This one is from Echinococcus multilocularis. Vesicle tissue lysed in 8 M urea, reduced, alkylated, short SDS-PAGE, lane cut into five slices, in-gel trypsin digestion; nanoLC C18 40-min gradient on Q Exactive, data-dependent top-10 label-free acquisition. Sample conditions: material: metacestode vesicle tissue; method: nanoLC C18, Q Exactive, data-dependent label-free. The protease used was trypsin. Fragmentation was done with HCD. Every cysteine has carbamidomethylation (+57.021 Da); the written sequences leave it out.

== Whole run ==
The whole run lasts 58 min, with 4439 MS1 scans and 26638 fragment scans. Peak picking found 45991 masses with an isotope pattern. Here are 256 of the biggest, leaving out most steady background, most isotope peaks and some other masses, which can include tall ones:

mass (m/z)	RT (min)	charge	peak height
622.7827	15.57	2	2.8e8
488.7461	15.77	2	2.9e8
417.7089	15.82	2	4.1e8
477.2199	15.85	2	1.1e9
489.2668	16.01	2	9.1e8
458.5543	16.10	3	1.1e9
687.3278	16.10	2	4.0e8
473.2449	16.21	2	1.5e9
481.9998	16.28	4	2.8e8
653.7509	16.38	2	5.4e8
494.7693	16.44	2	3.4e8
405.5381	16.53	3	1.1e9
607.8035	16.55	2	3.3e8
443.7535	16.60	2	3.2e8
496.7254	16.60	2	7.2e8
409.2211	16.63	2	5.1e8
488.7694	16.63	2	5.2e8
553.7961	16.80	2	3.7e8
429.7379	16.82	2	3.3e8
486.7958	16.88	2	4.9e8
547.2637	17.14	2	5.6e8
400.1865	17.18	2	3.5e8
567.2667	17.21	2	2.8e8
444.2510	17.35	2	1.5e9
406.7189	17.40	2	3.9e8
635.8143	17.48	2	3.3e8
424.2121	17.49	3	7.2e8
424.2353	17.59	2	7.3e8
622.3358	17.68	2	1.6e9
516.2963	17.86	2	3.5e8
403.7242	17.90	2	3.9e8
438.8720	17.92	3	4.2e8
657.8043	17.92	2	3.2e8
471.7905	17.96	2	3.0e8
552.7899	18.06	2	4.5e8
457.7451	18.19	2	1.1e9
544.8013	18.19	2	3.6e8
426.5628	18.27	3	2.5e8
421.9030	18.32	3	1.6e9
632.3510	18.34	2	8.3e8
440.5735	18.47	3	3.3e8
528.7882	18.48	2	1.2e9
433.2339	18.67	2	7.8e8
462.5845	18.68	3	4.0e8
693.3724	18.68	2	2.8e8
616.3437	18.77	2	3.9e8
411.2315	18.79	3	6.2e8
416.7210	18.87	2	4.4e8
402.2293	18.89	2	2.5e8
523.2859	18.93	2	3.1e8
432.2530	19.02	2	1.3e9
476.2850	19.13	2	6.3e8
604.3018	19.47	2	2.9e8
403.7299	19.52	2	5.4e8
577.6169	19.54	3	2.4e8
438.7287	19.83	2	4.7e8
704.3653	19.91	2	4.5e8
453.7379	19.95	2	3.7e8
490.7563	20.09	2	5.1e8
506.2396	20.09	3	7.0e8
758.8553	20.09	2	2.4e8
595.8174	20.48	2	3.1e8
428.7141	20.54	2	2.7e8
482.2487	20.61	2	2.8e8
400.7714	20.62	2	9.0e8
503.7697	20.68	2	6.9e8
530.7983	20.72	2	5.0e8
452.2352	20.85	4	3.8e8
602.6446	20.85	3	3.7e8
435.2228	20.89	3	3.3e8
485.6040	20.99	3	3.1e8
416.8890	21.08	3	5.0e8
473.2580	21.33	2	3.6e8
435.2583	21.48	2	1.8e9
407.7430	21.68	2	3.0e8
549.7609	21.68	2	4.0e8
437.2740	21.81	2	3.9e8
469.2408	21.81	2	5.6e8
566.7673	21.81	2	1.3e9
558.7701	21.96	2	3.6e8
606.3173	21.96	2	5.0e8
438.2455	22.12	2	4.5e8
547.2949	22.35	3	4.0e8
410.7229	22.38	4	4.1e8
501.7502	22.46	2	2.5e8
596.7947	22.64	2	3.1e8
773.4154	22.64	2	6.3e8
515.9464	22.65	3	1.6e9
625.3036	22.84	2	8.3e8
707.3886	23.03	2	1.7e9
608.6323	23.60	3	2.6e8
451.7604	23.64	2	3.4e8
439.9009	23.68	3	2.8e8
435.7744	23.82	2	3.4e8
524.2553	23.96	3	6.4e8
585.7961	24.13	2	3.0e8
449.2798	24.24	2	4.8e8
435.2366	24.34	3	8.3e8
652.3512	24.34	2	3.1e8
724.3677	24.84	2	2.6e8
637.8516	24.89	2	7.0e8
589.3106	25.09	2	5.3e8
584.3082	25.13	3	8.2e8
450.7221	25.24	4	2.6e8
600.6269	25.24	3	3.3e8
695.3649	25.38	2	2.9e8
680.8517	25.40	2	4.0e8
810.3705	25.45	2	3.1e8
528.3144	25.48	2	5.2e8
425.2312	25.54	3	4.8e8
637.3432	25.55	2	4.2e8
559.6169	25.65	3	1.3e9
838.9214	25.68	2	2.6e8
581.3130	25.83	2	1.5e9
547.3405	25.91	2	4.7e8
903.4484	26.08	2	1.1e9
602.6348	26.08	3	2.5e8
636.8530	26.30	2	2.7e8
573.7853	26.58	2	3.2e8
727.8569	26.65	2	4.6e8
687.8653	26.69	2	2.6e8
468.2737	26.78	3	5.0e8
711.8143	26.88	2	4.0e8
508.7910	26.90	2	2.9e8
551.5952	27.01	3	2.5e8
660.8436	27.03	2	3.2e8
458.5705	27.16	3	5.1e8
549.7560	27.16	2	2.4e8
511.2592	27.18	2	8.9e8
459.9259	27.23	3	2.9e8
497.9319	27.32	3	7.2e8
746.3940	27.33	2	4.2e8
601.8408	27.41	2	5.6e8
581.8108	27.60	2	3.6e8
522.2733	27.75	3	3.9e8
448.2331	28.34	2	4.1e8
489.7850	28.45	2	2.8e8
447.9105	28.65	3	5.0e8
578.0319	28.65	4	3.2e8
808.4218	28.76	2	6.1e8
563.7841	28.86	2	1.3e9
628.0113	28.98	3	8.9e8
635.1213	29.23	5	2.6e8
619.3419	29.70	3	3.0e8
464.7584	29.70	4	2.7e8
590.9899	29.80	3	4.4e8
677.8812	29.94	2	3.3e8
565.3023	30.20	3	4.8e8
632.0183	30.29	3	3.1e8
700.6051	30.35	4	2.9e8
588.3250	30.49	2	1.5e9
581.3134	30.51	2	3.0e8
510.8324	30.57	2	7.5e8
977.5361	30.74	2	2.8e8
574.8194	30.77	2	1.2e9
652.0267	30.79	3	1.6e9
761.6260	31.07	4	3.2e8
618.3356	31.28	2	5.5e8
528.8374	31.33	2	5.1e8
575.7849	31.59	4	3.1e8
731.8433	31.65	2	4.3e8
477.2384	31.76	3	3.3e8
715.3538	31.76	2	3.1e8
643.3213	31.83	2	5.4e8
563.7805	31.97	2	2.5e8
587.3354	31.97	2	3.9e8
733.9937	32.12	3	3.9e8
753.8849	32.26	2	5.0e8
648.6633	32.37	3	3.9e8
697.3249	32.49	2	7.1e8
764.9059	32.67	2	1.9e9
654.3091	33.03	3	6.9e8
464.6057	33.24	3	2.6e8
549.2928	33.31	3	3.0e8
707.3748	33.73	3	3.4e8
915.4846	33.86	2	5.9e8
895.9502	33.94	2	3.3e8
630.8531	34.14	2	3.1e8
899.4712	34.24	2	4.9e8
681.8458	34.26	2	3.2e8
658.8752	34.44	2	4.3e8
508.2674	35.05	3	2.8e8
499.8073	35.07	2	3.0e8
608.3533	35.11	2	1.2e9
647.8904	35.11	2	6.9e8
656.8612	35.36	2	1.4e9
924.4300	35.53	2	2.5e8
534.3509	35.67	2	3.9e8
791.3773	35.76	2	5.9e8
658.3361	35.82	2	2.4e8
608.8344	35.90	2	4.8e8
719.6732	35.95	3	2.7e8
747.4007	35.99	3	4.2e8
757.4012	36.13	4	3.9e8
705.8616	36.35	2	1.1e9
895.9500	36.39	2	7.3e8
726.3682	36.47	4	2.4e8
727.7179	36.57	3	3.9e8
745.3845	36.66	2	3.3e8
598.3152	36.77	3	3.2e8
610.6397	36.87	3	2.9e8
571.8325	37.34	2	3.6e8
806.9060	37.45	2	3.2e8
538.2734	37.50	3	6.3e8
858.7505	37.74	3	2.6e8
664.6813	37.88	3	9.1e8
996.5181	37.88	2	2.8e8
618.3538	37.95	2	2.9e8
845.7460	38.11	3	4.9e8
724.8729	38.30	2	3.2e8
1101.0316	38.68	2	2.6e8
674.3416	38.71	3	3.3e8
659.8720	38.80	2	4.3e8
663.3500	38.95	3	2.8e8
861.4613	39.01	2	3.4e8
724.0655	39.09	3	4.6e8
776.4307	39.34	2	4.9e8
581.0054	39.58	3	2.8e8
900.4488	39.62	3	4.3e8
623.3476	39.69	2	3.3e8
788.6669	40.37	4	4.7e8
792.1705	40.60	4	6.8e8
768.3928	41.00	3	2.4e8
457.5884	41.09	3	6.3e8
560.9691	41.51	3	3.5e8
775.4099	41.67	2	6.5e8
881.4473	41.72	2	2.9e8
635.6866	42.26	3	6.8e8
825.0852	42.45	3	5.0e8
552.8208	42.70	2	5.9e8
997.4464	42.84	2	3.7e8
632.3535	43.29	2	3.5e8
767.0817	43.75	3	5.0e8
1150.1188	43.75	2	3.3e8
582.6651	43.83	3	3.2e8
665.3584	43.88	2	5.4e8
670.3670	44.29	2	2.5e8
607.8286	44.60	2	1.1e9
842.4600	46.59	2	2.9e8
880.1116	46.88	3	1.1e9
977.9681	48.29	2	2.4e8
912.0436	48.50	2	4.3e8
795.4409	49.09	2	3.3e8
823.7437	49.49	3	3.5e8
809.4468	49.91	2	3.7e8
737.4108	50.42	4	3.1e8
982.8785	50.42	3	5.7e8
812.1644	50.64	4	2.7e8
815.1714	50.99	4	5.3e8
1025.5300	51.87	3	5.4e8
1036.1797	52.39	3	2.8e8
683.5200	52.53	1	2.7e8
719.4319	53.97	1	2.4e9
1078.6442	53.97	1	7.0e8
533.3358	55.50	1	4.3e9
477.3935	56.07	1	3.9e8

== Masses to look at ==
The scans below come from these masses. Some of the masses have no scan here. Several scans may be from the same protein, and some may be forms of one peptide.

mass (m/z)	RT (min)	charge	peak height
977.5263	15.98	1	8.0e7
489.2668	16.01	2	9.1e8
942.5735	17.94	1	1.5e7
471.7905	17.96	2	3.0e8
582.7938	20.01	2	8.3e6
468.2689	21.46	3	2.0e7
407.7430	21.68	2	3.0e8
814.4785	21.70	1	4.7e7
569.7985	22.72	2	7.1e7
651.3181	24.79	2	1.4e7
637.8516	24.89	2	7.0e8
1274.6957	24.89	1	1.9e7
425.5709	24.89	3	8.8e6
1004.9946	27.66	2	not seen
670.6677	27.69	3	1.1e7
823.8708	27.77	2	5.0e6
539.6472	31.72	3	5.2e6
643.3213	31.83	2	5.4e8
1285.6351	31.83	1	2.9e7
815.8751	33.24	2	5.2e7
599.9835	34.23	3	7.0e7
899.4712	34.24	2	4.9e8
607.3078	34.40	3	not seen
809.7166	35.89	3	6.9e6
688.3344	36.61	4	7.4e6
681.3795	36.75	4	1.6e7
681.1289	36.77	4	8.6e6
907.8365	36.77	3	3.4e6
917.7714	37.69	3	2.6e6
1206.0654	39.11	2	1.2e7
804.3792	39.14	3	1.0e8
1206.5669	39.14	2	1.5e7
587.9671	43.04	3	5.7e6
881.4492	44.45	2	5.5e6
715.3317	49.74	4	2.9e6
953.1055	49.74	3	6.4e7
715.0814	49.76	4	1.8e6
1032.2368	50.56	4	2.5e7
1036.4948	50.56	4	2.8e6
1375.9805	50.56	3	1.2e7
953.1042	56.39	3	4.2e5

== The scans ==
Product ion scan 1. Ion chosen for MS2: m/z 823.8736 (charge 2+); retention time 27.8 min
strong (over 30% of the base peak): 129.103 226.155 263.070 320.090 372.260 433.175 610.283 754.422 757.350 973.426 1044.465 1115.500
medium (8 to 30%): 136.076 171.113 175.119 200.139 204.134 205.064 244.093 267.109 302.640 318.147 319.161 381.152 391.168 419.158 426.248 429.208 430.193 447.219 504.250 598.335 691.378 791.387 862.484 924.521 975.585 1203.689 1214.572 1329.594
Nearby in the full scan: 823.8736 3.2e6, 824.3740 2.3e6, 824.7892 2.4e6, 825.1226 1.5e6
Likeliest peptide: IGM[Oxidation]DVAASEFYQDGK 99%
Source protein: Enolase (EmuJ_000514200, A0A068Y6F2)
Fragment matches: 129.103 = y(1)-H2O; 136.076 = imm. Y; 171.113 = b(2); 204.134 = y(2); 205.064 = GM[Oxidation] internal; 244.093 = QD internal; 263.070 = M[Oxidation]D internal; 318.147 = b(3); 319.161 = y(3); 320.090 = GM[Oxidation]D internal; 419.158 = GM[Oxidation]DV internal; 429.208 = y(4)-H2O; 430.193 = y(4)-NH3; 433.175 = b(4); 447.219 = y(4); 610.283 = y(5); 757.350 = y(6); 973.426 = y(8); 1044.465 = y(9); 1115.500 = y(10); 1214.572 = y(11); 1329.594 = y(12)
Probably mixed in: EHNIGPNKKPVVSFVAGVTAPPGR/3 at m/z 824.46, with 175.119 = y(1); 267.109 = b(2); 381.152 = b(3); 426.248 = y(4); 598.335 = y(6); 754.422 = y(8); 924.521 = y(10)

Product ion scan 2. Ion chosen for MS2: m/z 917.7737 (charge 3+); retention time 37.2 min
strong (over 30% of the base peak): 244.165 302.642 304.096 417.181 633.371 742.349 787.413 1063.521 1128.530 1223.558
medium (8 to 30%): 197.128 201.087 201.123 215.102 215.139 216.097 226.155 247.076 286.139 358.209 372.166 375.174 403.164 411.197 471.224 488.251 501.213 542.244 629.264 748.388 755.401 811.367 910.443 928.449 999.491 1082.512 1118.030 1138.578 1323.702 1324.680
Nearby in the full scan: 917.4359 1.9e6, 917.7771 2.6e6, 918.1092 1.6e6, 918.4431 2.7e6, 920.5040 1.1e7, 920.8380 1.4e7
Likeliest peptide: IGMDVAASEFYQDGKYNLDFKNPK isolated at M+1 90%
Source protein: Enolase (EmuJ_000514200, A0A068Y6F2)
Fragment matches: 226.155 = y(2)-H2O; 244.165 = y(2); 286.139 = DVA internal; 304.096 = GMD internal; 358.209 = y(3); 403.164 = GMDV internal; 417.181 = b(4); 633.371 = y(5); 748.388 = y(6); 1082.512 = y(18)²⁺; 1118.030 = y(19)²⁺; 1138.578 = y(9); 1323.702 = y(11)
Probably mixed in: AYHEQLSVAEITNACFEPANQMVK/3 at m/z 917.44, with 372.166 = b(3); 629.264 = b(5); 742.349 = b(6); 787.413 = y(7); 928.449 = b(8); 999.491 = b(9); 1063.521 = y(9); 1128.530 = b(10); 1223.558 = y(10)

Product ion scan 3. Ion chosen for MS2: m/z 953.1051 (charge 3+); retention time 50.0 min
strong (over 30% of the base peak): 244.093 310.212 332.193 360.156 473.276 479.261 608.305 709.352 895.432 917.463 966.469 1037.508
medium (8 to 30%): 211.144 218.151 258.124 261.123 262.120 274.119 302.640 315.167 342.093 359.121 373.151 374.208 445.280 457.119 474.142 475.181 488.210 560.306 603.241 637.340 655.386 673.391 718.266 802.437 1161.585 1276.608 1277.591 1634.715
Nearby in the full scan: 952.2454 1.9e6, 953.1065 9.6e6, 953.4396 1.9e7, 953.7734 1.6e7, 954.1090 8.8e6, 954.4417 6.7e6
Likeliest peptide: YPIVSIEDPFDQDDWAAWTEFNAK 99%
Source protein: Enolase (EmuJ_000514200, A0A068Y6F2)
Fragment matches: 211.144 = PI internal; 218.151 = y(2); 244.093 = DQ internal; 258.124 = WA internal; 261.123 = b(2); 262.120 = FN internal; 310.212 = PIV internal; 315.167 = y(3)-NH3; 332.193 = y(3); 359.121 = DQD internal; 360.156 = DPF internal; 373.151 = DWA internal; 374.208 = b(3); 445.280 = a(4); 473.276 = b(4); 475.181 = DPFD internal; 479.261 = y(4); 560.306 = b(5); 603.241 = PFDQD internal; 608.305 = y(5); 655.386 = b(6)-H2O; 673.391 = b(6); 709.352 = y(6); 718.266 = PFDQDD internal; 802.437 = b(7); 895.432 = y(7); 917.463 = b(8); 966.469 = y(8); 1037.508 = y(9); 1161.585 = b(10); 1276.608 = b(11); 1634.715 = b(14)

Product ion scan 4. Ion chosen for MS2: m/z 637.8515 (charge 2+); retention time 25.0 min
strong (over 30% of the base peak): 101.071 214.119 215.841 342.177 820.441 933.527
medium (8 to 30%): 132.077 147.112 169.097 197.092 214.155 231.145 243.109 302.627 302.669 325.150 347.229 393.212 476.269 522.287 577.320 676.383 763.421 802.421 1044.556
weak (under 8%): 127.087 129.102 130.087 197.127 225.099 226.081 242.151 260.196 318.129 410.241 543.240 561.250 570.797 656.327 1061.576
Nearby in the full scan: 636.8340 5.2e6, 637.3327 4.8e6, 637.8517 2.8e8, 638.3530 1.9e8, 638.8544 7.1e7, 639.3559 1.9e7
Likeliest peptide: VNQIGSVTESIK 99%
Source protein: Enolase (EmuJ_000514200, A0A068Y6F2)
Fragment matches: 101.071 = imm. Q; 129.102 = y(1)-H2O; 130.087 = y(1)-NH3; 147.112 = y(1); 197.092 = b(2)-NH3; 214.119 = b(2); 214.155 = QI-CO internal; 242.151 = QI internal; 243.109 = NQ internal; 260.196 = y(2); 318.129 = TES internal; 325.150 = b(3)-NH3; 342.177 = b(3); 347.229 = y(3); 476.269 = y(4); 522.287 = y(10)-H2O²⁺; 577.320 = y(5); 676.383 = y(6); 763.421 = y(7); 802.421 = y(8)-H2O; 820.441 = y(8); 933.527 = y(9); 1044.556 = y(10)-NH3; 1061.576 = y(10)

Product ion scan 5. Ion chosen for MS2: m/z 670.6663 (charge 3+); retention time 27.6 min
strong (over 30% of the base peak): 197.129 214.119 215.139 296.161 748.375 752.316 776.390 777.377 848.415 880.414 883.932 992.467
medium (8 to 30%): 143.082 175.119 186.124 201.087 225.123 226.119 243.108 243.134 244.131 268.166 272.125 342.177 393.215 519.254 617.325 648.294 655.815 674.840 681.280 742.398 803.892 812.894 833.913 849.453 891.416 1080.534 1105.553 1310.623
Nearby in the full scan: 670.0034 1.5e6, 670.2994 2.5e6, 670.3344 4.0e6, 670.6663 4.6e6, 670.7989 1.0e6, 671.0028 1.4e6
Likeliest peptide: VNQIGSVTESIKACQMSR isolated at M+2 70%; else VNQ[Deamidated]IGSVTESIKACQMSR isolated at M+1 15%; else VN[Deamidated]QIGSVTESIKACQMSR isolated at M+1 5%
Source protein: Enolase (EmuJ_000514200, A0A068Y6F2)
Fragment matches, assuming the first: 175.119 = y(1); 186.124 = a(2); 214.119 = b(2); 226.119 = GSV-H2O internal; 244.131 = GSV internal; 342.177 = b(3); 655.815 = y(11)²⁺; 681.280 = y(5); 752.316 = y(6); 777.377 = y(14)²⁺; 833.913 = y(15)²⁺; 880.414 = y(7); 1080.534 = y(9); 1310.623 = y(11)

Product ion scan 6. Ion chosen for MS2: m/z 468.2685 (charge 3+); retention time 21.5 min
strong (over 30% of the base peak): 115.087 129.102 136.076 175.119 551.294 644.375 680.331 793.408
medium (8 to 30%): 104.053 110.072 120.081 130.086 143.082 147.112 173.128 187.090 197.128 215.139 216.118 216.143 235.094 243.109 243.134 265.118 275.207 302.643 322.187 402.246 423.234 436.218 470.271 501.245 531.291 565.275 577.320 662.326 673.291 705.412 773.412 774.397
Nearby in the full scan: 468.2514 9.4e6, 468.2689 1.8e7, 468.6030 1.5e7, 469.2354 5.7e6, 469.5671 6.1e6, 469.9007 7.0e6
Relative to scan 4, this peptide measures about 128.10 Da heavier. Shared peaks include that scan's y(1) and y(5). Moved by the same mass: that scan's b(3) to 470.271 (b(4) here).
Likeliest peptide: KVNQIGSVTESIK 80%
Source protein: Enolase (EmuJ_000514200, A0A068Y6F2), if the peptide is right
Fragment matches: 129.102 = y(1)-H2O; 130.086 = y(1)-NH3; 147.112 = y(1); 470.271 = b(4); 531.291 = y(10)²⁺; 577.320 = y(5)

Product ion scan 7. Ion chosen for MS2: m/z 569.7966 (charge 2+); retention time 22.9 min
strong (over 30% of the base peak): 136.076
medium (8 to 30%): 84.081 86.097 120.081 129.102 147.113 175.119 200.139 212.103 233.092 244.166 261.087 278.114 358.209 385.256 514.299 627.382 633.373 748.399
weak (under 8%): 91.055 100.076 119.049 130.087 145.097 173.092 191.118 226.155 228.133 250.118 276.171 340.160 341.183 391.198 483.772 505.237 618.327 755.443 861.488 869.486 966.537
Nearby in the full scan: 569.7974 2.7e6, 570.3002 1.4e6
Likeliest peptide: YNLDFKNPK 99%
Source protein: Enolase (EmuJ_000514200, A0A068Y6F2)
Fragment matches: 84.081 = imm. K-NH3; 86.097 = imm. L/I; 120.081 = imm. F; 129.102 = y(1)-H2O; 130.087 = y(1)-NH3; 136.076 = imm. Y; 147.113 = y(1); 200.139 = NL-CO internal; 212.103 = NP internal; 226.155 = y(2)-H2O; 228.133 = NL internal; 244.166 = y(2); 250.118 = a(2); 261.087 = b(2)-NH3; 276.171 = FK internal; 278.114 = b(2); 341.183 = y(3)-NH3; 358.209 = y(3); 391.198 = b(3); 633.373 = y(5); 748.399 = y(6); 861.488 = y(7)

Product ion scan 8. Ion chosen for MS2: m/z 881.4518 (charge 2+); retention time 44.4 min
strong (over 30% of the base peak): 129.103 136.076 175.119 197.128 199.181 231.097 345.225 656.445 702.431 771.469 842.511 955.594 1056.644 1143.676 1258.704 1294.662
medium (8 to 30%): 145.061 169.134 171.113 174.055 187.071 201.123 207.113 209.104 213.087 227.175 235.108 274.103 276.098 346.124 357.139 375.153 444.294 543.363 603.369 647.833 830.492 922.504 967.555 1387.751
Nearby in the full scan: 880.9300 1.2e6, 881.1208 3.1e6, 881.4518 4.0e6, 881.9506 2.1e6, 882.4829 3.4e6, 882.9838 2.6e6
Likeliest peptide: SGETEDSTIADIVVGLR 99%
Source protein: Enolase (EmuJ_000514200, A0A068Y6F2)
Fragment matches: 145.061 = b(2); 171.113 = GL internal; 175.119 = y(1); 187.071 = GE internal; 213.087 = ET-H2O internal; 231.097 = ET internal; 274.103 = b(3); 345.225 = y(3); 346.124 = TED internal; 357.139 = b(4)-H2O; 375.153 = b(4); 444.294 = y(4); 543.363 = y(5); 656.445 = y(6); 771.469 = y(7); 842.511 = y(8); 955.594 = y(9); 1056.644 = y(10); 1143.676 = y(11); 1258.704 = y(12); 1387.751 = y(13)

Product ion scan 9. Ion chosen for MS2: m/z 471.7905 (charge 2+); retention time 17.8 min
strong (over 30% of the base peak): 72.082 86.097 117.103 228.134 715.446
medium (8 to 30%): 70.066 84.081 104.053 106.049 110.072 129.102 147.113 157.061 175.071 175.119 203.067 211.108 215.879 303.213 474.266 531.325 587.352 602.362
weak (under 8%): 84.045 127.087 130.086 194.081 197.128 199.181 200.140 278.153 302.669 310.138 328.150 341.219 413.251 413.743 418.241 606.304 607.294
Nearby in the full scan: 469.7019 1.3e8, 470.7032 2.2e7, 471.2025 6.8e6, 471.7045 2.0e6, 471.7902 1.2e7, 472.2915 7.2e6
Likeliest peptide: VQLAIDRK 99%
Source protein: Enolase (EmuJ_000514200, A0A068Y6F2)
Fragment matches: 72.082 = imm. V; 84.045 = imm. Q-NH3; 84.081 = imm. K-NH3; 86.097 = imm. L/I; 129.102 = y(1)-H2O; 130.086 = y(1)-NH3; 147.113 = y(1); 200.140 = a(2); 211.108 = b(2)-NH3; 228.134 = b(2); 303.213 = y(2); 341.219 = b(3); 413.251 = y(7)-H2O²⁺; 413.743 = y(7)-NH3²⁺; 418.241 = y(3); 531.325 = y(4); 602.362 = y(5); 715.446 = y(6)

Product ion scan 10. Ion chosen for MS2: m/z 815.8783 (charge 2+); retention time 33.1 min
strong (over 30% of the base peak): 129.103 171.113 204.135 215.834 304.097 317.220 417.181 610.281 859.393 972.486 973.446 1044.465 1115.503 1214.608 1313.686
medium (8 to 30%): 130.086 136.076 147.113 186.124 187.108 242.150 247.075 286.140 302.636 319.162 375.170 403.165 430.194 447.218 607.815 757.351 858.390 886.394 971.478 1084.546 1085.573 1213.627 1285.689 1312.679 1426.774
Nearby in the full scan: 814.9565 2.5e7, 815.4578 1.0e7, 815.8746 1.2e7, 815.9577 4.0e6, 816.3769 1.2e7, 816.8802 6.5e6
Against scan 1, this peptide measures about 15.99 Da lighter. The peaks in common include that scan's b(2), y(2), y(3), y(4), y(5), y(6), y(9) and y(10). Shifted by that mass: scan 1's b(4) to 417.181.
Likeliest peptide: IGMDVAASEFYQDGK 99%
Source protein: Enolase (EmuJ_000514200, A0A068Y6F2)
Fragment matches: 129.103 = y(1)-H2O; 130.086 = y(1)-NH3; 136.076 = imm. Y; 147.113 = y(1); 171.113 = b(2); 186.124 = y(2)-H2O; 187.108 = y(2)-NH3; 204.135 = y(2); 242.150 = VAA internal; 247.075 = MD internal; 286.140 = DVA internal; 304.097 = GMD internal; 319.162 = y(3); 403.165 = GMDV internal; 417.181 = b(4); 430.194 = y(4)-NH3; 447.218 = y(4); 610.281 = y(5); 757.351 = y(6); 886.394 = y(7); 1044.465 = y(9); 1115.503 = y(10)

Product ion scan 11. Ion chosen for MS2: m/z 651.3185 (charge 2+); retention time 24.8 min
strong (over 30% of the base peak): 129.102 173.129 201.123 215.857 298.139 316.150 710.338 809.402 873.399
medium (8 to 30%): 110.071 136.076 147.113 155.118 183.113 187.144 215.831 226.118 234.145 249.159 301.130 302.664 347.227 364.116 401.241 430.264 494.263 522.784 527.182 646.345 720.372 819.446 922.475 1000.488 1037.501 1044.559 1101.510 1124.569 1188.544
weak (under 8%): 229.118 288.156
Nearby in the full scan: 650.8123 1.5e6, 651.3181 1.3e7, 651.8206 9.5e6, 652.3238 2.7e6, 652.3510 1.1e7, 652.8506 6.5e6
Likeliest peptide: LSDIYSEM[Oxidation]ISK 99%
Source protein: Enolase (EmuJ_000514200, A0A068Y6F2)
Fragment matches: 129.102 = y(1)-H2O; 136.076 = imm. Y; 147.113 = y(1); 173.129 = a(2); 183.113 = b(2)-H2O; 201.123 = b(2); 229.118 = DI internal; 234.145 = y(2); 288.156 = a(3); 298.139 = b(3)-H2O; 316.150 = b(3); 347.227 = y(3); 364.116 = SEM[Oxidation] internal; 430.264 = y(4)-CH4SO; 494.263 = y(4); 527.182 = YSEM[Oxidation] internal; 710.338 = y(6); 809.402 = y(7)-CH4SO; 873.399 = y(7); 1101.510 = y(9); 1188.544 = y(10)

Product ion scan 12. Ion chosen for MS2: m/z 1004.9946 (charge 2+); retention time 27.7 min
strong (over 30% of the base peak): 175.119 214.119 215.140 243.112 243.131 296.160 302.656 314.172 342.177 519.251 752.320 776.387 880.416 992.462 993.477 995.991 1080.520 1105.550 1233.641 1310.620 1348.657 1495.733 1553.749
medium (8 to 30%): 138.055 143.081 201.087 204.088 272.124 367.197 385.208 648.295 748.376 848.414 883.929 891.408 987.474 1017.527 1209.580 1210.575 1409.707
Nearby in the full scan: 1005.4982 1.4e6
Likeliest peptide: VNQIGSVTESIKACQMSR isolated at M+1 85%
Source protein: Enolase (EmuJ_000514200, A0A068Y6F2)
Fragment matches: 175.119 = y(1); 214.119 = b(2); 342.177 = b(3); 752.320 = y(6); 880.416 = y(7); 995.991 = precursor-NH3²⁺; 1080.520 = y(9); 1209.580 = y(10); 1210.575 = y(10) iso1; 1310.620 = y(11); 1409.707 = y(12); 1553.749 = y(14)

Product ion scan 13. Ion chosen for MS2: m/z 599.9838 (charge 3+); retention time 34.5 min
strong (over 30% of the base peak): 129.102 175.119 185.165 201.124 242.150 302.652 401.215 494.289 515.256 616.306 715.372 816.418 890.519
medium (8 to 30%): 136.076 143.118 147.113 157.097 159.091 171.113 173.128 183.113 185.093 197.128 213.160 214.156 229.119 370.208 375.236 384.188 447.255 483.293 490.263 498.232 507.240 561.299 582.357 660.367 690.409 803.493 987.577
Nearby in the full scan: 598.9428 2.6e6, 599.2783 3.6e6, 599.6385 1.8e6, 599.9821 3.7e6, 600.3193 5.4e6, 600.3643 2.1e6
Likeliest peptide: AGIQIVGDDLTVTNPER 99%
Source protein: Enolase (EmuJ_000514200, A0A068Y6F2)
Fragment matches: 129.102 = VG-CO internal; 143.118 = GI-CO internal; 157.097 = VG internal; 171.113 = GI internal; 173.128 = TV-CO internal; 175.119 = y(1); 183.113 = TV-H2O internal; 185.165 = IV-CO internal; 201.124 = TV internal; 213.160 = IV internal; 214.156 = a(3); 229.119 = DL internal; 242.150 = b(3); 370.208 = b(4); 384.188 = y(3)-NH3; 401.215 = y(3); 483.293 = b(5); 498.232 = y(4)-NH3; 515.256 = y(4); 582.357 = b(6); 616.306 = y(5); 715.372 = y(6); 816.418 = y(7)

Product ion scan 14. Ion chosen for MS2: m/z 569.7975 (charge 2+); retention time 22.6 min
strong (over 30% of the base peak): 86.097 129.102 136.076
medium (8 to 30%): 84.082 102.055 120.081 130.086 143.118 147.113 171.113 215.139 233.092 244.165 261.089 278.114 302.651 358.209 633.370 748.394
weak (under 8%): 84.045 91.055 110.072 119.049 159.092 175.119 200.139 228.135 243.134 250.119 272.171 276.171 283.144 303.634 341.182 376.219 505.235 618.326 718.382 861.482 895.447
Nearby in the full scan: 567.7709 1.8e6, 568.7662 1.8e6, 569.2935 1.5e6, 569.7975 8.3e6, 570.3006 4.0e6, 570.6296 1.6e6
The same precursor as scan 7 and at about the same time. Recurring here: scan 7's b(2), y(1), y(2), y(3), y(5), y(6) and y(7).
Likeliest peptide: YNLDFKNPK 99%
Source protein: Enolase (EmuJ_000514200, A0A068Y6F2)
Fragment matches: 84.082 = imm. K-NH3; 86.097 = imm. L/I; 120.081 = imm. F; 129.102 = y(1)-H2O; 130.086 = y(1)-NH3; 136.076 = imm. Y; 147.113 = y(1); 200.139 = NL-CO internal; 228.135 = NL internal; 244.165 = y(2); 250.119 = a(2); 261.089 = b(2)-NH3; 276.171 = FK internal; 278.114 = b(2); 341.182 = y(3)-NH3; 358.209 = y(3); 633.370 = y(5); 748.394 = y(6); 861.482 = y(7)

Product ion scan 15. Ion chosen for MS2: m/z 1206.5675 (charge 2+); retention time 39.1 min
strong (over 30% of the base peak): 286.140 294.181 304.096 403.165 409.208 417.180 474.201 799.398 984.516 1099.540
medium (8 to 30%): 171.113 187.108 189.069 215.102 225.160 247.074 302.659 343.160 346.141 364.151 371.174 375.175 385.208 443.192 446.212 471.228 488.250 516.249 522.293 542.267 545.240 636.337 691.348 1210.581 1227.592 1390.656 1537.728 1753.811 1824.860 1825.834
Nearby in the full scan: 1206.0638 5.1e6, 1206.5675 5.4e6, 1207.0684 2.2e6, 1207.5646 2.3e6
Likeliest peptide: IGMDVAASEFYQDGKYNLDFK isolated at M+1 99%
Source protein: Enolase (EmuJ_000514200, A0A068Y6F2)
Fragment matches: 171.113 = b(2); 187.108 = DV-CO internal; 189.069 = GM internal; 215.102 = DV internal; 247.074 = MD internal; 286.140 = DVA internal; 294.181 = y(2); 304.096 = GMD internal; 343.160 = NLD internal; 346.141 = MDV internal; 364.151 = SEF internal; 403.165 = GMDV internal; 409.208 = y(3); 417.180 = b(4); 488.250 = a(5); 516.249 = b(5); 522.293 = y(4); 636.337 = y(5); 799.398 = y(6); 984.516 = y(8); 1099.540 = y(9); 1210.581 = y(10)-NH3; 1227.592 = y(10); 1390.656 = y(11); 1537.728 = y(12); 1753.811 = y(14); 1824.860 = y(15)

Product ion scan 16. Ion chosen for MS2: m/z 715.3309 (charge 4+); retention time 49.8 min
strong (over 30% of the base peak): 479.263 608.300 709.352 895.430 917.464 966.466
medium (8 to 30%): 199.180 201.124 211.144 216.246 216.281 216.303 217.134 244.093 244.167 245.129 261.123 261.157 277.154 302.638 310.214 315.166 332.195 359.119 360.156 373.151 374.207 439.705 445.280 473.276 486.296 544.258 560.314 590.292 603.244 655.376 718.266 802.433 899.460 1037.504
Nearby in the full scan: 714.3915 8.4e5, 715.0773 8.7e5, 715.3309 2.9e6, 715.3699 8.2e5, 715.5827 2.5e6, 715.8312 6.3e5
Likeliest peptide: YPIVSIEDPFDQDDWAAWTEFNAK isolated at M+1 98%
Source protein: Enolase (EmuJ_000514200, A0A068Y6F2)
Fragment matches: 201.124 = y(2)-NH3; 211.144 = PI internal; 217.134 = PF-CO internal; 244.093 = DQ internal; 245.129 = PF internal; 261.123 = b(2); 310.214 = PIV internal; 315.166 = y(3)-NH3; 332.195 = y(3); 359.119 = DQD internal; 360.156 = DPF internal; 373.151 = DWA internal; 374.207 = b(3); 439.705 = y(7)-NH3²⁺; 445.280 = a(4); 473.276 = b(4); 479.263 = y(4); 560.314 = b(5); 590.292 = y(5)-H2O; 603.244 = PFDQD internal; 608.300 = y(5); 655.376 = b(6)-H2O; 709.352 = y(6); 718.266 = PFDQDD internal; 802.433 = b(7); 895.430 = y(7); 899.460 = b(8)-H2O; 917.464 = b(8); 966.466 = y(8); 1037.504 = y(9)

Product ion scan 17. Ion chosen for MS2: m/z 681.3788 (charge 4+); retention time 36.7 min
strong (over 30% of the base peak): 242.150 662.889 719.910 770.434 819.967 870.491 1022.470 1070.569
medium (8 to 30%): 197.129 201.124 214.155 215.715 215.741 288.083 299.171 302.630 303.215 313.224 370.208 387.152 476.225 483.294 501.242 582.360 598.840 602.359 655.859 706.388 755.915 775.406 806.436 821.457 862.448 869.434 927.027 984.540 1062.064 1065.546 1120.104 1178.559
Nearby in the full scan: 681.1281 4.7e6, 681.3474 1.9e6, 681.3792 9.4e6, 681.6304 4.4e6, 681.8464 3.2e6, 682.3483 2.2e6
Likeliest peptide: AGIQIVGDDLTVTNPERVQLAIDRK isolated at M+1 99%
Source protein: Enolase (EmuJ_000514200, A0A068Y6F2)
Fragment matches: 201.124 = TV internal; 214.155 = a(3); 242.150 = b(3); 288.083 = GDD internal; 299.171 = GIQ internal; 303.215 = y(2); 370.208 = b(4); 387.152 = VGDD internal; 483.294 = b(5); 582.360 = b(6); 602.359 = y(5); 662.889 = y(11)²⁺; 719.910 = y(12)²⁺; 770.434 = y(13)²⁺; 819.967 = y(14)²⁺; 869.434 = b(9); 870.491 = y(15)²⁺; 927.027 = y(16)²⁺; 984.540 = y(17)²⁺; 1062.064 = y(19)-NH3²⁺; 1065.546 = b(11)-H2O; 1070.569 = y(19)²⁺; 1120.104 = y(20)²⁺

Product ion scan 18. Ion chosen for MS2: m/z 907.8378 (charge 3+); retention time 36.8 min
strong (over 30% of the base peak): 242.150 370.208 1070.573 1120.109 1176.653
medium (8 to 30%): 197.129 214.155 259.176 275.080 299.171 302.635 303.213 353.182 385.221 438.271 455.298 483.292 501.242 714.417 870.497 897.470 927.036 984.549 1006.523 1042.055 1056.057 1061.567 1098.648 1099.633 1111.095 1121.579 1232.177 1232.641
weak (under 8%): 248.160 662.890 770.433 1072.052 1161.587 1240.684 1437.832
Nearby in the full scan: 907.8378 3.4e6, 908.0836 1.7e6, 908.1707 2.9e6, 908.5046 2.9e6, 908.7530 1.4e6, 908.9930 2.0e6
Against scan 13, this peptide measures about 923.56 Da heavier. The peaks in common include scan 13's b(3), b(4) and b(5).
Likeliest peptide: AGIQIVGDDLTVTNPERVQLAIDRK 90%
Source protein: Enolase (EmuJ_000514200, A0A068Y6F2)
Fragment matches: 214.155 = a(3); 242.150 = b(3); 299.171 = GIQ internal; 303.213 = y(2); 353.182 = b(4)-NH3; 370.208 = b(4); 385.221 = ERV internal; 455.298 = a(5); 483.292 = b(5); 662.890 = y(11)²⁺; 770.433 = y(13)²⁺; 870.497 = y(15)²⁺; 927.036 = y(16)²⁺; 984.549 = y(17)²⁺; 1042.055 = y(18)²⁺; 1061.567 = y(19)-H2O²⁺; 1070.573 = y(19)²⁺; 1111.095 = y(20)-H2O²⁺; 1120.109 = y(20)²⁺; 1176.653 = y(21)²⁺; 1232.177 = y(22)-NH3²⁺; 1240.684 = y(22)²⁺

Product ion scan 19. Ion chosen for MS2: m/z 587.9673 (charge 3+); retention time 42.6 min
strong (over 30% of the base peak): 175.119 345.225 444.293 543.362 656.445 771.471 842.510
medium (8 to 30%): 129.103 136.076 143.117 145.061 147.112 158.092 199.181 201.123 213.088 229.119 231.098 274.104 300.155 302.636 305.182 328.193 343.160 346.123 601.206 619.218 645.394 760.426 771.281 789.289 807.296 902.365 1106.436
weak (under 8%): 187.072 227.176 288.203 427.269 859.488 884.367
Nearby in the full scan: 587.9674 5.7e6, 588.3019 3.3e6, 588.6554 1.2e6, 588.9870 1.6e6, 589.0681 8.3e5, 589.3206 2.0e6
Same neutral mass as scan 8, at another charge, but 2 min earlier. The peaks in common include scan 8's b(3), y(1), y(3), y(4), y(5), y(6), y(7) and y(8).
Likeliest peptide: SGETEDSTIADIVVGLR 99%
Source protein: Enolase (EmuJ_000514200, A0A068Y6F2)
Fragment matches: 145.061 = b(2); 158.092 = y(1)-NH3; 175.119 = y(1); 187.072 = GE internal; 201.123 = DI-CO internal; 213.088 = ET-H2O internal; 229.119 = DI internal; 231.098 = ET internal; 274.104 = b(3); 288.203 = y(2); 300.155 = IAD internal; 345.225 = y(3); 346.123 = TED internal; 427.269 = y(4)-NH3; 444.293 = y(4); 543.362 = y(5); 601.206 = b(6)-H2O; 619.218 = b(6); 656.445 = y(6); 771.471 = y(7); 789.289 = b(8)-H2O; 807.296 = b(8); 842.510 = y(8)

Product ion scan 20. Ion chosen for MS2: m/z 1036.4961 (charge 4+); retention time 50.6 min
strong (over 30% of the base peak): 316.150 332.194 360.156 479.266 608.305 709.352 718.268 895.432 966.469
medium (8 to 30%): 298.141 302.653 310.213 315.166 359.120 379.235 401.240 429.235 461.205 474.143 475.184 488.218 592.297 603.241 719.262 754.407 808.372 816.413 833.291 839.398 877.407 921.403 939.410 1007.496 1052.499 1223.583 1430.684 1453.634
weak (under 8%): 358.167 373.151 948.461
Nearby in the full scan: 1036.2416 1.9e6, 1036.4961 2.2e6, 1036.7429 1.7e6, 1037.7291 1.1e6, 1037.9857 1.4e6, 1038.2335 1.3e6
Likeliest peptide: LSDIYSEMISKYP[Oxidation]IVSIEDPFDQDDWAAWTEFNAK isolated at M+3 40%; else LSDIYSEMISKYPIVSIEDP[Oxidation]FDQDDWAAWTEFNAK isolated at M+3 35%; else LSDIYSEM[Oxidation]ISKYPIVSIEDPFDQDDWAAWTEFNAK isolated at M+3 10%; else LSDIYSEMISKYPIVSIEDPFDQDDW[Oxidation]AAWTEFNAK isolated at M+3 5%
Source protein: Enolase (EmuJ_000514200, A0A068Y6F2)
Fragment matches, assuming the first: 298.141 = b(3)-H2O; 315.166 = y(3)-NH3; 316.150 = b(3); 332.194 = y(3); 359.120 = DQD internal; 360.156 = DPF internal; 373.151 = DWA internal; 401.240 = a(4); 429.235 = b(4); 461.205 = SEMI internal; 474.143 = DQDD internal; 475.184 = DPFD internal; 479.266 = y(4); 592.297 = b(5); 603.241 = PFDQD internal; 608.305 = y(5); 709.352 = y(6); 718.268 = PFDQDD internal; 808.372 = b(7); 895.432 = y(7); 921.403 = b(8)-H2O; 939.410 = b(8); 948.461 = y(8)-H2O; 966.469 = y(8); 1052.499 = b(9); 1223.583 = y(10); 1430.684 = b(12); 1453.634 = y(12)

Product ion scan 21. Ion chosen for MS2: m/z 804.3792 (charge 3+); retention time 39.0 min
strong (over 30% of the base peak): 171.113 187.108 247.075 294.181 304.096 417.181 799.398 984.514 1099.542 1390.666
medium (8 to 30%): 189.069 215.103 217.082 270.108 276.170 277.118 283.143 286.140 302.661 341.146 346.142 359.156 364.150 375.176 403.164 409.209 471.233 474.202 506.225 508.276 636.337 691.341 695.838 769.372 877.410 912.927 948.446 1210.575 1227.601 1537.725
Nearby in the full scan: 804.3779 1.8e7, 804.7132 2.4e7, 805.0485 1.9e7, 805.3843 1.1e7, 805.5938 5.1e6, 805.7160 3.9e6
Compared with scan 10, the neutral mass is about 780.37 Da heavier. The peaks in common include scan 10's b(2) and b(4). Shifted by that mass: scan 10's y(2) to 984.514 (y(8) here), y(3) to 1099.542 (y(9) here), y(4) to 1227.601 (y(10) here), y(5) to 1390.666 (y(11) here), y(6) to 1537.725 (y(12) here).
Likeliest peptide: IGMDVAASEFYQDGKYNLDFK 99%
Source protein: Enolase (EmuJ_000514200, A0A068Y6F2)
Fragment matches: 171.113 = b(2); 187.108 = DV-CO internal; 189.069 = GM internal; 215.103 = DV internal; 217.082 = SE internal; 247.075 = MD internal; 276.170 = y(2)-H2O; 277.118 = EF internal; 286.140 = DVA internal; 294.181 = y(2); 304.096 = GMD internal; 346.142 = MDV internal; 359.156 = AASE internal; 364.150 = SEF internal; 403.164 = GMDV internal; 409.209 = y(3); 417.181 = b(4); 506.225 = YNLD internal; 636.337 = y(5); 695.838 = y(11)²⁺; 769.372 = y(12)²⁺; 799.398 = y(6); 877.410 = y(14)²⁺; 912.927 = y(15)²⁺; 948.446 = y(16)²⁺; 984.514 = y(8); 1099.542 = y(9); 1210.575 = y(10)-NH3; 1227.601 = y(10); 1390.666 = y(11); 1537.725 = y(12)

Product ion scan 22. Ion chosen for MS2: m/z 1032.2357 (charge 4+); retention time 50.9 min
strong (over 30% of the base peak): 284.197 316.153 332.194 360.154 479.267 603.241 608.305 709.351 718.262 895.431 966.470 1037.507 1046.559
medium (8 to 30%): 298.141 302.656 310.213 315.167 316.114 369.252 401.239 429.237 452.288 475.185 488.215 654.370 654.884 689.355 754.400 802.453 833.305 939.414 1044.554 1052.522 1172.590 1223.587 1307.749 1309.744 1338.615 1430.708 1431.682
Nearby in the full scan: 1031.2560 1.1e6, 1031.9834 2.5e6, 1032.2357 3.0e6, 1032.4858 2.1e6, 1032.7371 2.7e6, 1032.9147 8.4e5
Likeliest peptide: LSDIYSEMISKYPIVSIEDPFDQDDWAAWTEFNAK isolated at M+2 90%
Source protein: Enolase (EmuJ_000514200, A0A068Y6F2)
Fragment matches: 298.141 = b(3)-H2O; 310.213 = PIV internal; 315.167 = y(3)-NH3; 316.153 = b(3); 332.194 = y(3); 360.154 = DPF internal; 401.239 = a(4); 429.237 = b(4); 475.185 = DPFD internal; 479.267 = y(4); 488.215 = PFDQ internal; 603.241 = PFDQD internal; 608.305 = y(5); 709.351 = y(6); 895.431 = y(7); 939.414 = b(8); 966.470 = y(8); 1037.507 = y(9); 1223.587 = y(10); 1338.615 = y(11)

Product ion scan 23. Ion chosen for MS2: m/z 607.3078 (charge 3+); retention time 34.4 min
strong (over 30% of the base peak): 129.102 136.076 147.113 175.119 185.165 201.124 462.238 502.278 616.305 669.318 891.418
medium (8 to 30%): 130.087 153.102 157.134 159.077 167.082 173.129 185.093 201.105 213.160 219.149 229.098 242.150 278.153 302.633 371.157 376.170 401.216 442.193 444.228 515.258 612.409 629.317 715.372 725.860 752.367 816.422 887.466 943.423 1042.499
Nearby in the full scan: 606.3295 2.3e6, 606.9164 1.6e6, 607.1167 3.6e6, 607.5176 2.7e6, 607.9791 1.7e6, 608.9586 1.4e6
Relative to scan 13, the neutral mass is about 21.97 Da heavier. The peaks in common include scan 13's b(3), y(1), y(3), y(4), y(5), y(6) and y(7).
Likeliest peptide: AGIQIVGDDLTVTNPER with a sodium ion in place of a proton (+21.982 Da); the site is not settled 90%
Source protein: Enolase (EmuJ_000514200, A0A068Y6F2)
Fragment matches: 175.119 = y(1); 242.150 = b(3); 401.216 = y(3); 442.193 = TNPE internal; 515.258 = y(4); 616.305 = y(5); 669.318 = y(12)²⁺; 715.372 = y(6); 725.860 = y(13)²⁺; 816.422 = y(7); 891.418 = b(9)

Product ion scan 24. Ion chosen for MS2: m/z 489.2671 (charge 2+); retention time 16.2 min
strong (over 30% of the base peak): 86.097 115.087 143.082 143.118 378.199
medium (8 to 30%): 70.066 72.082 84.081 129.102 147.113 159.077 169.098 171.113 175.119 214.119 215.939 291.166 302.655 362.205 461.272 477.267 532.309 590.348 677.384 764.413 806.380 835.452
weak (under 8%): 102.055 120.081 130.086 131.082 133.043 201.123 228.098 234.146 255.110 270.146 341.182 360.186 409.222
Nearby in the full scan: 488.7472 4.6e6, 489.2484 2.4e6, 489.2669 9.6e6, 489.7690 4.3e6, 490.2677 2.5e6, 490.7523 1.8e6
Likeliest peptide: AAASSIVSGSK 99%
Source protein: Enolase (EmuJ_000514200, A0A068Y6F2)
Fragment matches: 72.082 = imm. V; 84.081 = imm. K-NH3; 86.097 = imm. L/I; 115.087 = a(2); 129.102 = y(1)-H2O; 130.086 = y(1)-NH3; 131.082 = AS-CO internal; 143.082 = b(2); 147.113 = y(1); 159.077 = AS internal; 201.123 = SI internal; 214.119 = b(3); 234.146 = y(2); 291.166 = y(3); 360.186 = y(4)-H2O; 378.199 = y(4); 409.222 = y(9)-H2O²⁺; 477.267 = y(5); 590.348 = y(6); 677.384 = y(7); 764.413 = y(8); 835.452 = y(9)

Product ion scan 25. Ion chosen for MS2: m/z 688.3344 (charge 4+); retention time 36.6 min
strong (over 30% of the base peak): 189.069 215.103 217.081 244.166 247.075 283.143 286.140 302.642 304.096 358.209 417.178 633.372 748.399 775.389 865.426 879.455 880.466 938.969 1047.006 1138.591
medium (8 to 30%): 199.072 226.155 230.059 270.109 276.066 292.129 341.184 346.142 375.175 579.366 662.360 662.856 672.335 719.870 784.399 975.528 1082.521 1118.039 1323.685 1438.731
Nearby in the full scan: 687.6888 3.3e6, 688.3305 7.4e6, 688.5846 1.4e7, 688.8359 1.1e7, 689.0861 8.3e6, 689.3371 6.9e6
Relative to scan 21, the neutral mass is about 339.19 Da heavier. Shared peaks include that scan's b(4). Shifted by that mass: that scan's y(2) to 633.372 (y(5) here), y(3) to 748.399 (y(6) here), y(5) to 975.528 (y(8) here), y(6) to 1138.591 (y(9) here), y(9) to 1438.731 (y(12) here).
Likeliest peptide: IGMDVAASEFYQDGKYNLDFKNPK 99%
Source protein: Enolase (EmuJ_000514200, A0A068Y6F2)
Fragment matches: 189.069 = GM internal; 199.072 = SE-H2O internal; 215.103 = DV internal; 217.081 = SE internal; 226.155 = y(2)-H2O; 244.166 = y(2); 247.075 = MD internal; 286.140 = DVA internal; 292.129 = YQ internal; 304.096 = GMD internal; 341.184 = y(3)-NH3; 346.142 = MDV internal; 358.209 = y(3); 417.178 = b(4); 633.372 = y(5); 662.360 = y(11)²⁺; 662.856 = y(11)²⁺ iso1; 719.870 = y(12)²⁺; 748.399 = y(6); 775.389 = y(13)-NH3²⁺; 865.426 = y(14)²⁺; 938.969 = y(15)²⁺; 975.528 = y(8); 1047.006 = y(17)²⁺; 1082.521 = y(18)²⁺; 1118.039 = y(19)²⁺; 1138.591 = y(9); 1438.731 = y(12)

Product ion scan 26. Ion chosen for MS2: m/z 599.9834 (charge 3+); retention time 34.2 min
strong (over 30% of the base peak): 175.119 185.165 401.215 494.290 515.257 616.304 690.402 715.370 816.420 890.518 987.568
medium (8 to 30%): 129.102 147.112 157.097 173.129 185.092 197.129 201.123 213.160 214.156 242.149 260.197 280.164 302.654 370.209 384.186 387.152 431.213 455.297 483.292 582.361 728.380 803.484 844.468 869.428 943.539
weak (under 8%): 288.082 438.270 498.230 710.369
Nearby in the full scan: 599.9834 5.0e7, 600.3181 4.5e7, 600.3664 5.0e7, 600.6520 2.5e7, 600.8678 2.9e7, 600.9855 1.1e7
Same precursor as scan 13 and at about the same time. Recurring here: that scan's b(5), b(6), y(1), y(3), y(4), y(5), y(6) and y(7).
Likeliest peptide: AGIQIVGDDLTVTNPER 99%
Source protein: Enolase (EmuJ_000514200, A0A068Y6F2)
Fragment matches: 129.102 = VG-CO internal; 157.097 = VG internal; 173.129 = TV-CO internal; 175.119 = y(1); 201.123 = TV internal; 214.156 = a(3); 242.149 = b(3); 288.082 = GDD internal; 370.209 = b(4); 384.186 = y(3)-NH3; 387.152 = VGDD internal; 401.215 = y(3); 455.297 = a(5); 483.292 = b(5); 498.230 = y(4)-NH3; 515.257 = y(4); 582.361 = b(6); 616.304 = y(5); 715.370 = y(6); 816.420 = y(7); 869.428 = b(9)
Probably mixed in: VLPSITTEVLK/2 at m/z 600.37, with 147.112 = y(1); 213.160 = b(2); 260.197 = y(2); 690.402 = y(6); 803.484 = y(7); 890.518 = y(8); 987.568 = y(9)

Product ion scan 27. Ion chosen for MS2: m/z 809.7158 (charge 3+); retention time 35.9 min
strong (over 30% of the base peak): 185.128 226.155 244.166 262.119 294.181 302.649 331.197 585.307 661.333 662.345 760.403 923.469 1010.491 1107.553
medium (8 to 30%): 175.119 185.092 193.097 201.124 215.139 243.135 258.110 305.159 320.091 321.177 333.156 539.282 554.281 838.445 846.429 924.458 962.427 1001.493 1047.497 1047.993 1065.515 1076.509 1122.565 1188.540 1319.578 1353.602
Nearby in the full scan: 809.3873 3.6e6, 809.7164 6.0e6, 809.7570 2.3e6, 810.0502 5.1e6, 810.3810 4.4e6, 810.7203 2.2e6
Likeliest peptide: GGFAGEDTPKIDMPSYVGCISPK isolated at M+1 90%
Source protein: Actin 6a (EmuJ_001191400, A0A068Y1J2)
Fragment matches: 185.092 = PS internal; 201.124 = IS internal; 226.155 = y(2)-H2O; 244.166 = y(2); 258.110 = AGE internal; 262.119 = b(3); 305.159 = a(4); 331.197 = y(3); 333.156 = b(4); 554.281 = y(10)²⁺; 585.307 = PKIDM internal; 661.333 = y(6); 760.403 = y(7); 846.429 = y(15)²⁺; 923.469 = y(8); 1010.491 = y(9); 1047.497 = y(19)²⁺; 1047.993 = y(19)²⁺ iso1; 1107.553 = y(10)

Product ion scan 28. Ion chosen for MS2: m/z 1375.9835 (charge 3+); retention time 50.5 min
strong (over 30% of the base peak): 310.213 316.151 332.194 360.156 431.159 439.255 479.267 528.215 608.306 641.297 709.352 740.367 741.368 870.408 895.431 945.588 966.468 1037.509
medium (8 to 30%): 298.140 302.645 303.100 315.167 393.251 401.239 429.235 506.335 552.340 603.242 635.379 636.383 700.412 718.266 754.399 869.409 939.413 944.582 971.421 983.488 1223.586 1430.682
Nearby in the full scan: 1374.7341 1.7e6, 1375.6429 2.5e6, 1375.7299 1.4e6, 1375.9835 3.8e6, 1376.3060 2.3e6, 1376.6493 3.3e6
Likeliest peptide: LSDIYSEMISKYPIVSIEDPFDQDDWAAWTEFNAK isolated at M+2 80%; else LSDIYSEMISKYPIVSIEDPFDQ[Deamidated]DDWAAWTEFNAK isolated at M+1 5%
Source protein: Enolase (EmuJ_000514200, A0A068Y6F2)
Fragment matches, assuming the first: 298.140 = b(3)-H2O; 310.213 = PIV internal; 315.167 = y(3)-NH3; 316.151 = b(3); 332.194 = y(3); 360.156 = DPF internal; 401.239 = a(4); 429.235 = b(4); 603.242 = PFDQD internal; 608.306 = y(5); 709.352 = y(6); 718.266 = PFDQDD internal; 895.431 = y(7); 939.413 = b(8); 966.468 = y(8); 1037.509 = y(9); 1223.586 = y(10); 1430.682 = b(12)

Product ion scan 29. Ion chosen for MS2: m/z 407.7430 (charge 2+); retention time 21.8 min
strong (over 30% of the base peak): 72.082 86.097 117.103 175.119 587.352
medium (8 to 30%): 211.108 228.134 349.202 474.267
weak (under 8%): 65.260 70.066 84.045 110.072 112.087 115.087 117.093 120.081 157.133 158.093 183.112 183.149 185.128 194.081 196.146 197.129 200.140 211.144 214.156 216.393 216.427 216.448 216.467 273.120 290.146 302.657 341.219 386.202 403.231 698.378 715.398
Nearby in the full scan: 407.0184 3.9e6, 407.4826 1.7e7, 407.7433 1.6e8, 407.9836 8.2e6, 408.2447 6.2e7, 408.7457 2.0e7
Relative to scan 9, the neutral mass is about 128.10 Da lighter. Recurring here: that scan's b(2) and b(3). Moved by the same mass: scan 9's y(2) to 175.119 (y(1) here), y(3) to 290.146 (y(2) here), y(4) to 403.231 (y(3) here), y(5) to 474.267 (y(4) here), y(6) to 587.352 (y(5) here).
Likeliest peptide: VQLAIDR 99%
Source protein: Enolase (EmuJ_000514200, A0A068Y6F2)
Fragment matches: 72.082 = imm. V; 84.045 = imm. Q-NH3; 86.097 = imm. L/I; 112.087 = imm. R-NH3; 157.133 = LA-CO internal; 158.093 = y(1)-NH3; 175.119 = y(1); 185.128 = LA internal; 200.140 = a(2); 211.108 = b(2)-NH3; 228.134 = b(2); 273.120 = y(2)-NH3; 290.146 = y(2); 341.219 = b(3); 349.202 = y(6)-H2O²⁺; 386.202 = y(3)-NH3; 403.231 = y(3); 474.267 = y(4); 587.352 = y(5); 698.378 = y(6)-NH3

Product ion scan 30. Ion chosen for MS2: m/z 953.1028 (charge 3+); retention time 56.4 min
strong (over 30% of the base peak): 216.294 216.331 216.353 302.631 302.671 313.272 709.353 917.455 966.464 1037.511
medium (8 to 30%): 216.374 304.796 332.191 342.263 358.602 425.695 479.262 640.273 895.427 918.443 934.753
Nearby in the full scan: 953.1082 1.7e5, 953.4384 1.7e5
The same precursor as scan 3, but 6 min later. Recurring here: that scan's b(8), y(3), y(4), y(6), y(7), y(8) and y(9).
Likeliest peptide: YPIVSIEDPFDQDDWAAWTEFNAK 90%
Source protein: Enolase (EmuJ_000514200, A0A068Y6F2)
Fragment matches: 332.191 = y(3); 479.262 = y(4); 709.353 = y(6); 895.427 = y(7); 917.455 = b(8); 966.464 = y(8); 1037.511 = y(9)

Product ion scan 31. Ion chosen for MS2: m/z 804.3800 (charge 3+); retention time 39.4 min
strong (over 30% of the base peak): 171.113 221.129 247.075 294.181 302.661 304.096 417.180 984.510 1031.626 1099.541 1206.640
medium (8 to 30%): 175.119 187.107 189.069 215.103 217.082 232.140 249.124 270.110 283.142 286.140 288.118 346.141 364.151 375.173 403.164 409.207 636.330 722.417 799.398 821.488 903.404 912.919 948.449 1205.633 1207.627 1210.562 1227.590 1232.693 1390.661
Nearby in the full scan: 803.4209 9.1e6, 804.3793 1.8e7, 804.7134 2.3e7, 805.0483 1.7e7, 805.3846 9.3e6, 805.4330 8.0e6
The same precursor as scan 21 and at about the same time. Recurring here: scan 21's y(5), y(6), y(8), y(9), y(10), y(11), y(15)²⁺ and y(16)²⁺.
Likeliest peptide: IGMDVAASEFYQDGKYNLDFK 99%
Source protein: Enolase (EmuJ_000514200, A0A068Y6F2)
Fragment matches: 171.113 = b(2); 270.110 = ASE-H2O internal; 286.140 = DVA internal; 288.118 = ASE internal; 294.181 = y(2); 304.096 = GMD internal; 346.141 = MDV internal; 364.151 = SEF internal; 403.164 = GMDV internal; 409.207 = y(3); 417.180 = b(4); 636.330 = y(5); 799.398 = y(6); 912.919 = y(15)²⁺; 948.449 = y(16)²⁺; 984.510 = y(8); 1099.541 = y(9); 1210.562 = y(10)-NH3; 1227.590 = y(10); 1390.661 = y(11)

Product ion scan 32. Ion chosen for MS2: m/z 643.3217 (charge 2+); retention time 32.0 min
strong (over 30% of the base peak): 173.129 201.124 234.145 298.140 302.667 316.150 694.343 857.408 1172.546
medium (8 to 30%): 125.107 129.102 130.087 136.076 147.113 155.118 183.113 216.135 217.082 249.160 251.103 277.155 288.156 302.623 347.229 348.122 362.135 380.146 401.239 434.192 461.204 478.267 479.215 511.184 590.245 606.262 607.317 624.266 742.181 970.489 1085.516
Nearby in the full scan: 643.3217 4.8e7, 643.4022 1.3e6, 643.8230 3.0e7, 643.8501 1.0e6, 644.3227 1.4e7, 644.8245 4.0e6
Relative to scan 11, the neutral mass is about 15.99 Da lighter. Recurring here: that scan's b(2), b(3), y(1), y(2) and y(3). Shifted by that mass: that scan's y(4) to 478.267, y(6) to 694.343, y(7) to 857.408, y(9) to 1085.516, y(10) to 1172.546.
Likeliest peptide: LSDIYSEMISK 99%
Source protein: Enolase (EmuJ_000514200, A0A068Y6F2)
Fragment matches: 129.102 = y(1)-H2O; 130.087 = y(1)-NH3; 136.076 = imm. Y; 147.113 = y(1); 173.129 = a(2); 183.113 = b(2)-H2O; 201.124 = b(2); 216.135 = y(2)-H2O; 217.082 = SE internal; 234.145 = y(2); 249.160 = IY-CO internal; 251.103 = YS internal; 277.155 = IY internal; 288.156 = a(3); 298.140 = b(3)-H2O; 316.150 = b(3); 347.229 = y(3); 348.122 = SEM internal; 362.135 = YSE-H2O internal; 380.146 = YSE internal; 461.204 = SEMI internal; 478.267 = y(4); 479.215 = SDIY internal; 511.184 = YSEM internal; 607.317 = y(5); 694.343 = y(6); 857.408 = y(7); 970.489 = y(8); 1085.516 = y(9); 1172.546 = y(10)

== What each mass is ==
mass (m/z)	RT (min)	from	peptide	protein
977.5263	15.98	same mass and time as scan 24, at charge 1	AAASSIVSGSK	Enolase (A0A068Y6F2)
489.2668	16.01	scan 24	AAASSIVSGSK	Enolase (A0A068Y6F2)
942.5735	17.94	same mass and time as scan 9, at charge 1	VQLAIDRK	Enolase (A0A068Y6F2)
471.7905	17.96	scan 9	VQLAIDRK	Enolase (A0A068Y6F2)
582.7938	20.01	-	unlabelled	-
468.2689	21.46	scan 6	KVNQIGSVTESIK (uncertain)	Enolase (A0A068Y6F2), if the peptide is right
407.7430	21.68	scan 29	VQLAIDR	Enolase (A0A068Y6F2)
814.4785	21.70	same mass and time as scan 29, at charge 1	VQLAIDR	Enolase (A0A068Y6F2)
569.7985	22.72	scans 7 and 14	YNLDFKNPK	Enolase (A0A068Y6F2)
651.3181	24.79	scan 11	LSDIYSEM[Oxidation]ISK	Enolase (A0A068Y6F2)
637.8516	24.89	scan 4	VNQIGSVTESIK	Enolase (A0A068Y6F2)
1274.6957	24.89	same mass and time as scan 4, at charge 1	VNQIGSVTESIK	Enolase (A0A068Y6F2)
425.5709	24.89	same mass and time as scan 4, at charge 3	VNQIGSVTESIK	Enolase (A0A068Y6F2)
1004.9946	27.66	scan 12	VNQIGSVTESIKACQMSR isolated at M+1	Enolase (A0A068Y6F2)
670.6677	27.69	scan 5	VNQIGSVTESIKACQMSR isolated at M+2 (uncertain)	Enolase (A0A068Y6F2)
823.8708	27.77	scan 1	IGM[Oxidation]DVAASEFYQDGK	Enolase (A0A068Y6F2)
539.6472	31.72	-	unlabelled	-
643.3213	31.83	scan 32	LSDIYSEMISK	Enolase (A0A068Y6F2)
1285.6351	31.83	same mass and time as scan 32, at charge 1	LSDIYSEMISK	Enolase (A0A068Y6F2)
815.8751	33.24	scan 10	IGMDVAASEFYQDGK	Enolase (A0A068Y6F2)
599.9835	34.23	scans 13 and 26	AGIQIVGDDLTVTNPER	Enolase (A0A068Y6F2)
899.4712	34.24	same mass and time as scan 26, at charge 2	AGIQIVGDDLTVTNPER	Enolase (A0A068Y6F2)
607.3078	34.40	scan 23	AGIQIVGDDLTVTNPER + a sodium ion in place of a proton (+21.982 Da) (site open)	Enolase (A0A068Y6F2)
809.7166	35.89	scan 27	GGFAGEDTPKIDMPSYVGCISPK isolated at M+1	Actin 6a (A0A068Y1J2)
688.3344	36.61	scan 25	IGMDVAASEFYQDGKYNLDFKNPK	Enolase (A0A068Y6F2)
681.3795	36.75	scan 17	AGIQIVGDDLTVTNPERVQLAIDRK isolated at M+1	Enolase (A0A068Y6F2)
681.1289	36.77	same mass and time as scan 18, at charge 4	AGIQIVGDDLTVTNPERVQLAIDRK	Enolase (A0A068Y6F2)
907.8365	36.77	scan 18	AGIQIVGDDLTVTNPERVQLAIDRK	Enolase (A0A068Y6F2)
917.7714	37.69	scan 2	IGMDVAASEFYQDGKYNLDFKNPK isolated at M+1	Enolase (A0A068Y6F2)
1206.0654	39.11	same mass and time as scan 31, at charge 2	IGMDVAASEFYQDGKYNLDFK	Enolase (A0A068Y6F2)
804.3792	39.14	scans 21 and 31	IGMDVAASEFYQDGKYNLDFK	Enolase (A0A068Y6F2)
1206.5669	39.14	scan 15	IGMDVAASEFYQDGKYNLDFK isolated at M+1	Enolase (A0A068Y6F2)
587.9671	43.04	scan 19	SGETEDSTIADIVVGLR	Enolase (A0A068Y6F2)
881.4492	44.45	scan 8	SGETEDSTIADIVVGLR	Enolase (A0A068Y6F2)
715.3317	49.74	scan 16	YPIVSIEDPFDQDDWAAWTEFNAK isolated at M+1	Enolase (A0A068Y6F2)
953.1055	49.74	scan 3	YPIVSIEDPFDQDDWAAWTEFNAK	Enolase (A0A068Y6F2)
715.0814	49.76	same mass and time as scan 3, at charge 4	YPIVSIEDPFDQDDWAAWTEFNAK	Enolase (A0A068Y6F2)
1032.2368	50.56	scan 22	LSDIYSEMISKYPIVSIEDPFDQDDWAAWTEFNAK isolated at M+2	Enolase (A0A068Y6F2)
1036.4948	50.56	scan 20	LSDIYSEMISKYP[Oxidation]IVSIEDPFDQDDWAAWTEFNAK isolated at M+3 (site uncertain)	Enolase (A0A068Y6F2)
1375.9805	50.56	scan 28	LSDIYSEMISKYPIVSIEDPFDQDDWAAWTEFNAK isolated at M+2 (uncertain)	Enolase (A0A068Y6F2)
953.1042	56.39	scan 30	YPIVSIEDPFDQDDWAAWTEFNAK	Enolase (A0A068Y6F2)

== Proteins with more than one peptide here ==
- Scans 1, 2, 3, 4, 5, 7, 8, 9, 10, 11, 12, 13, 14, 15, 16, 17, 18, 19, 20, 21, 22, 23, 24, 25, 26, 28, 29, 30, 31 and 32: 15 peptides of Enolase (EmuJ_000514200, A0A068Y6F2). These scans cover residues 242-336, 345-362 and 374-390 of its 433 residues. Scan 6 may belong here too.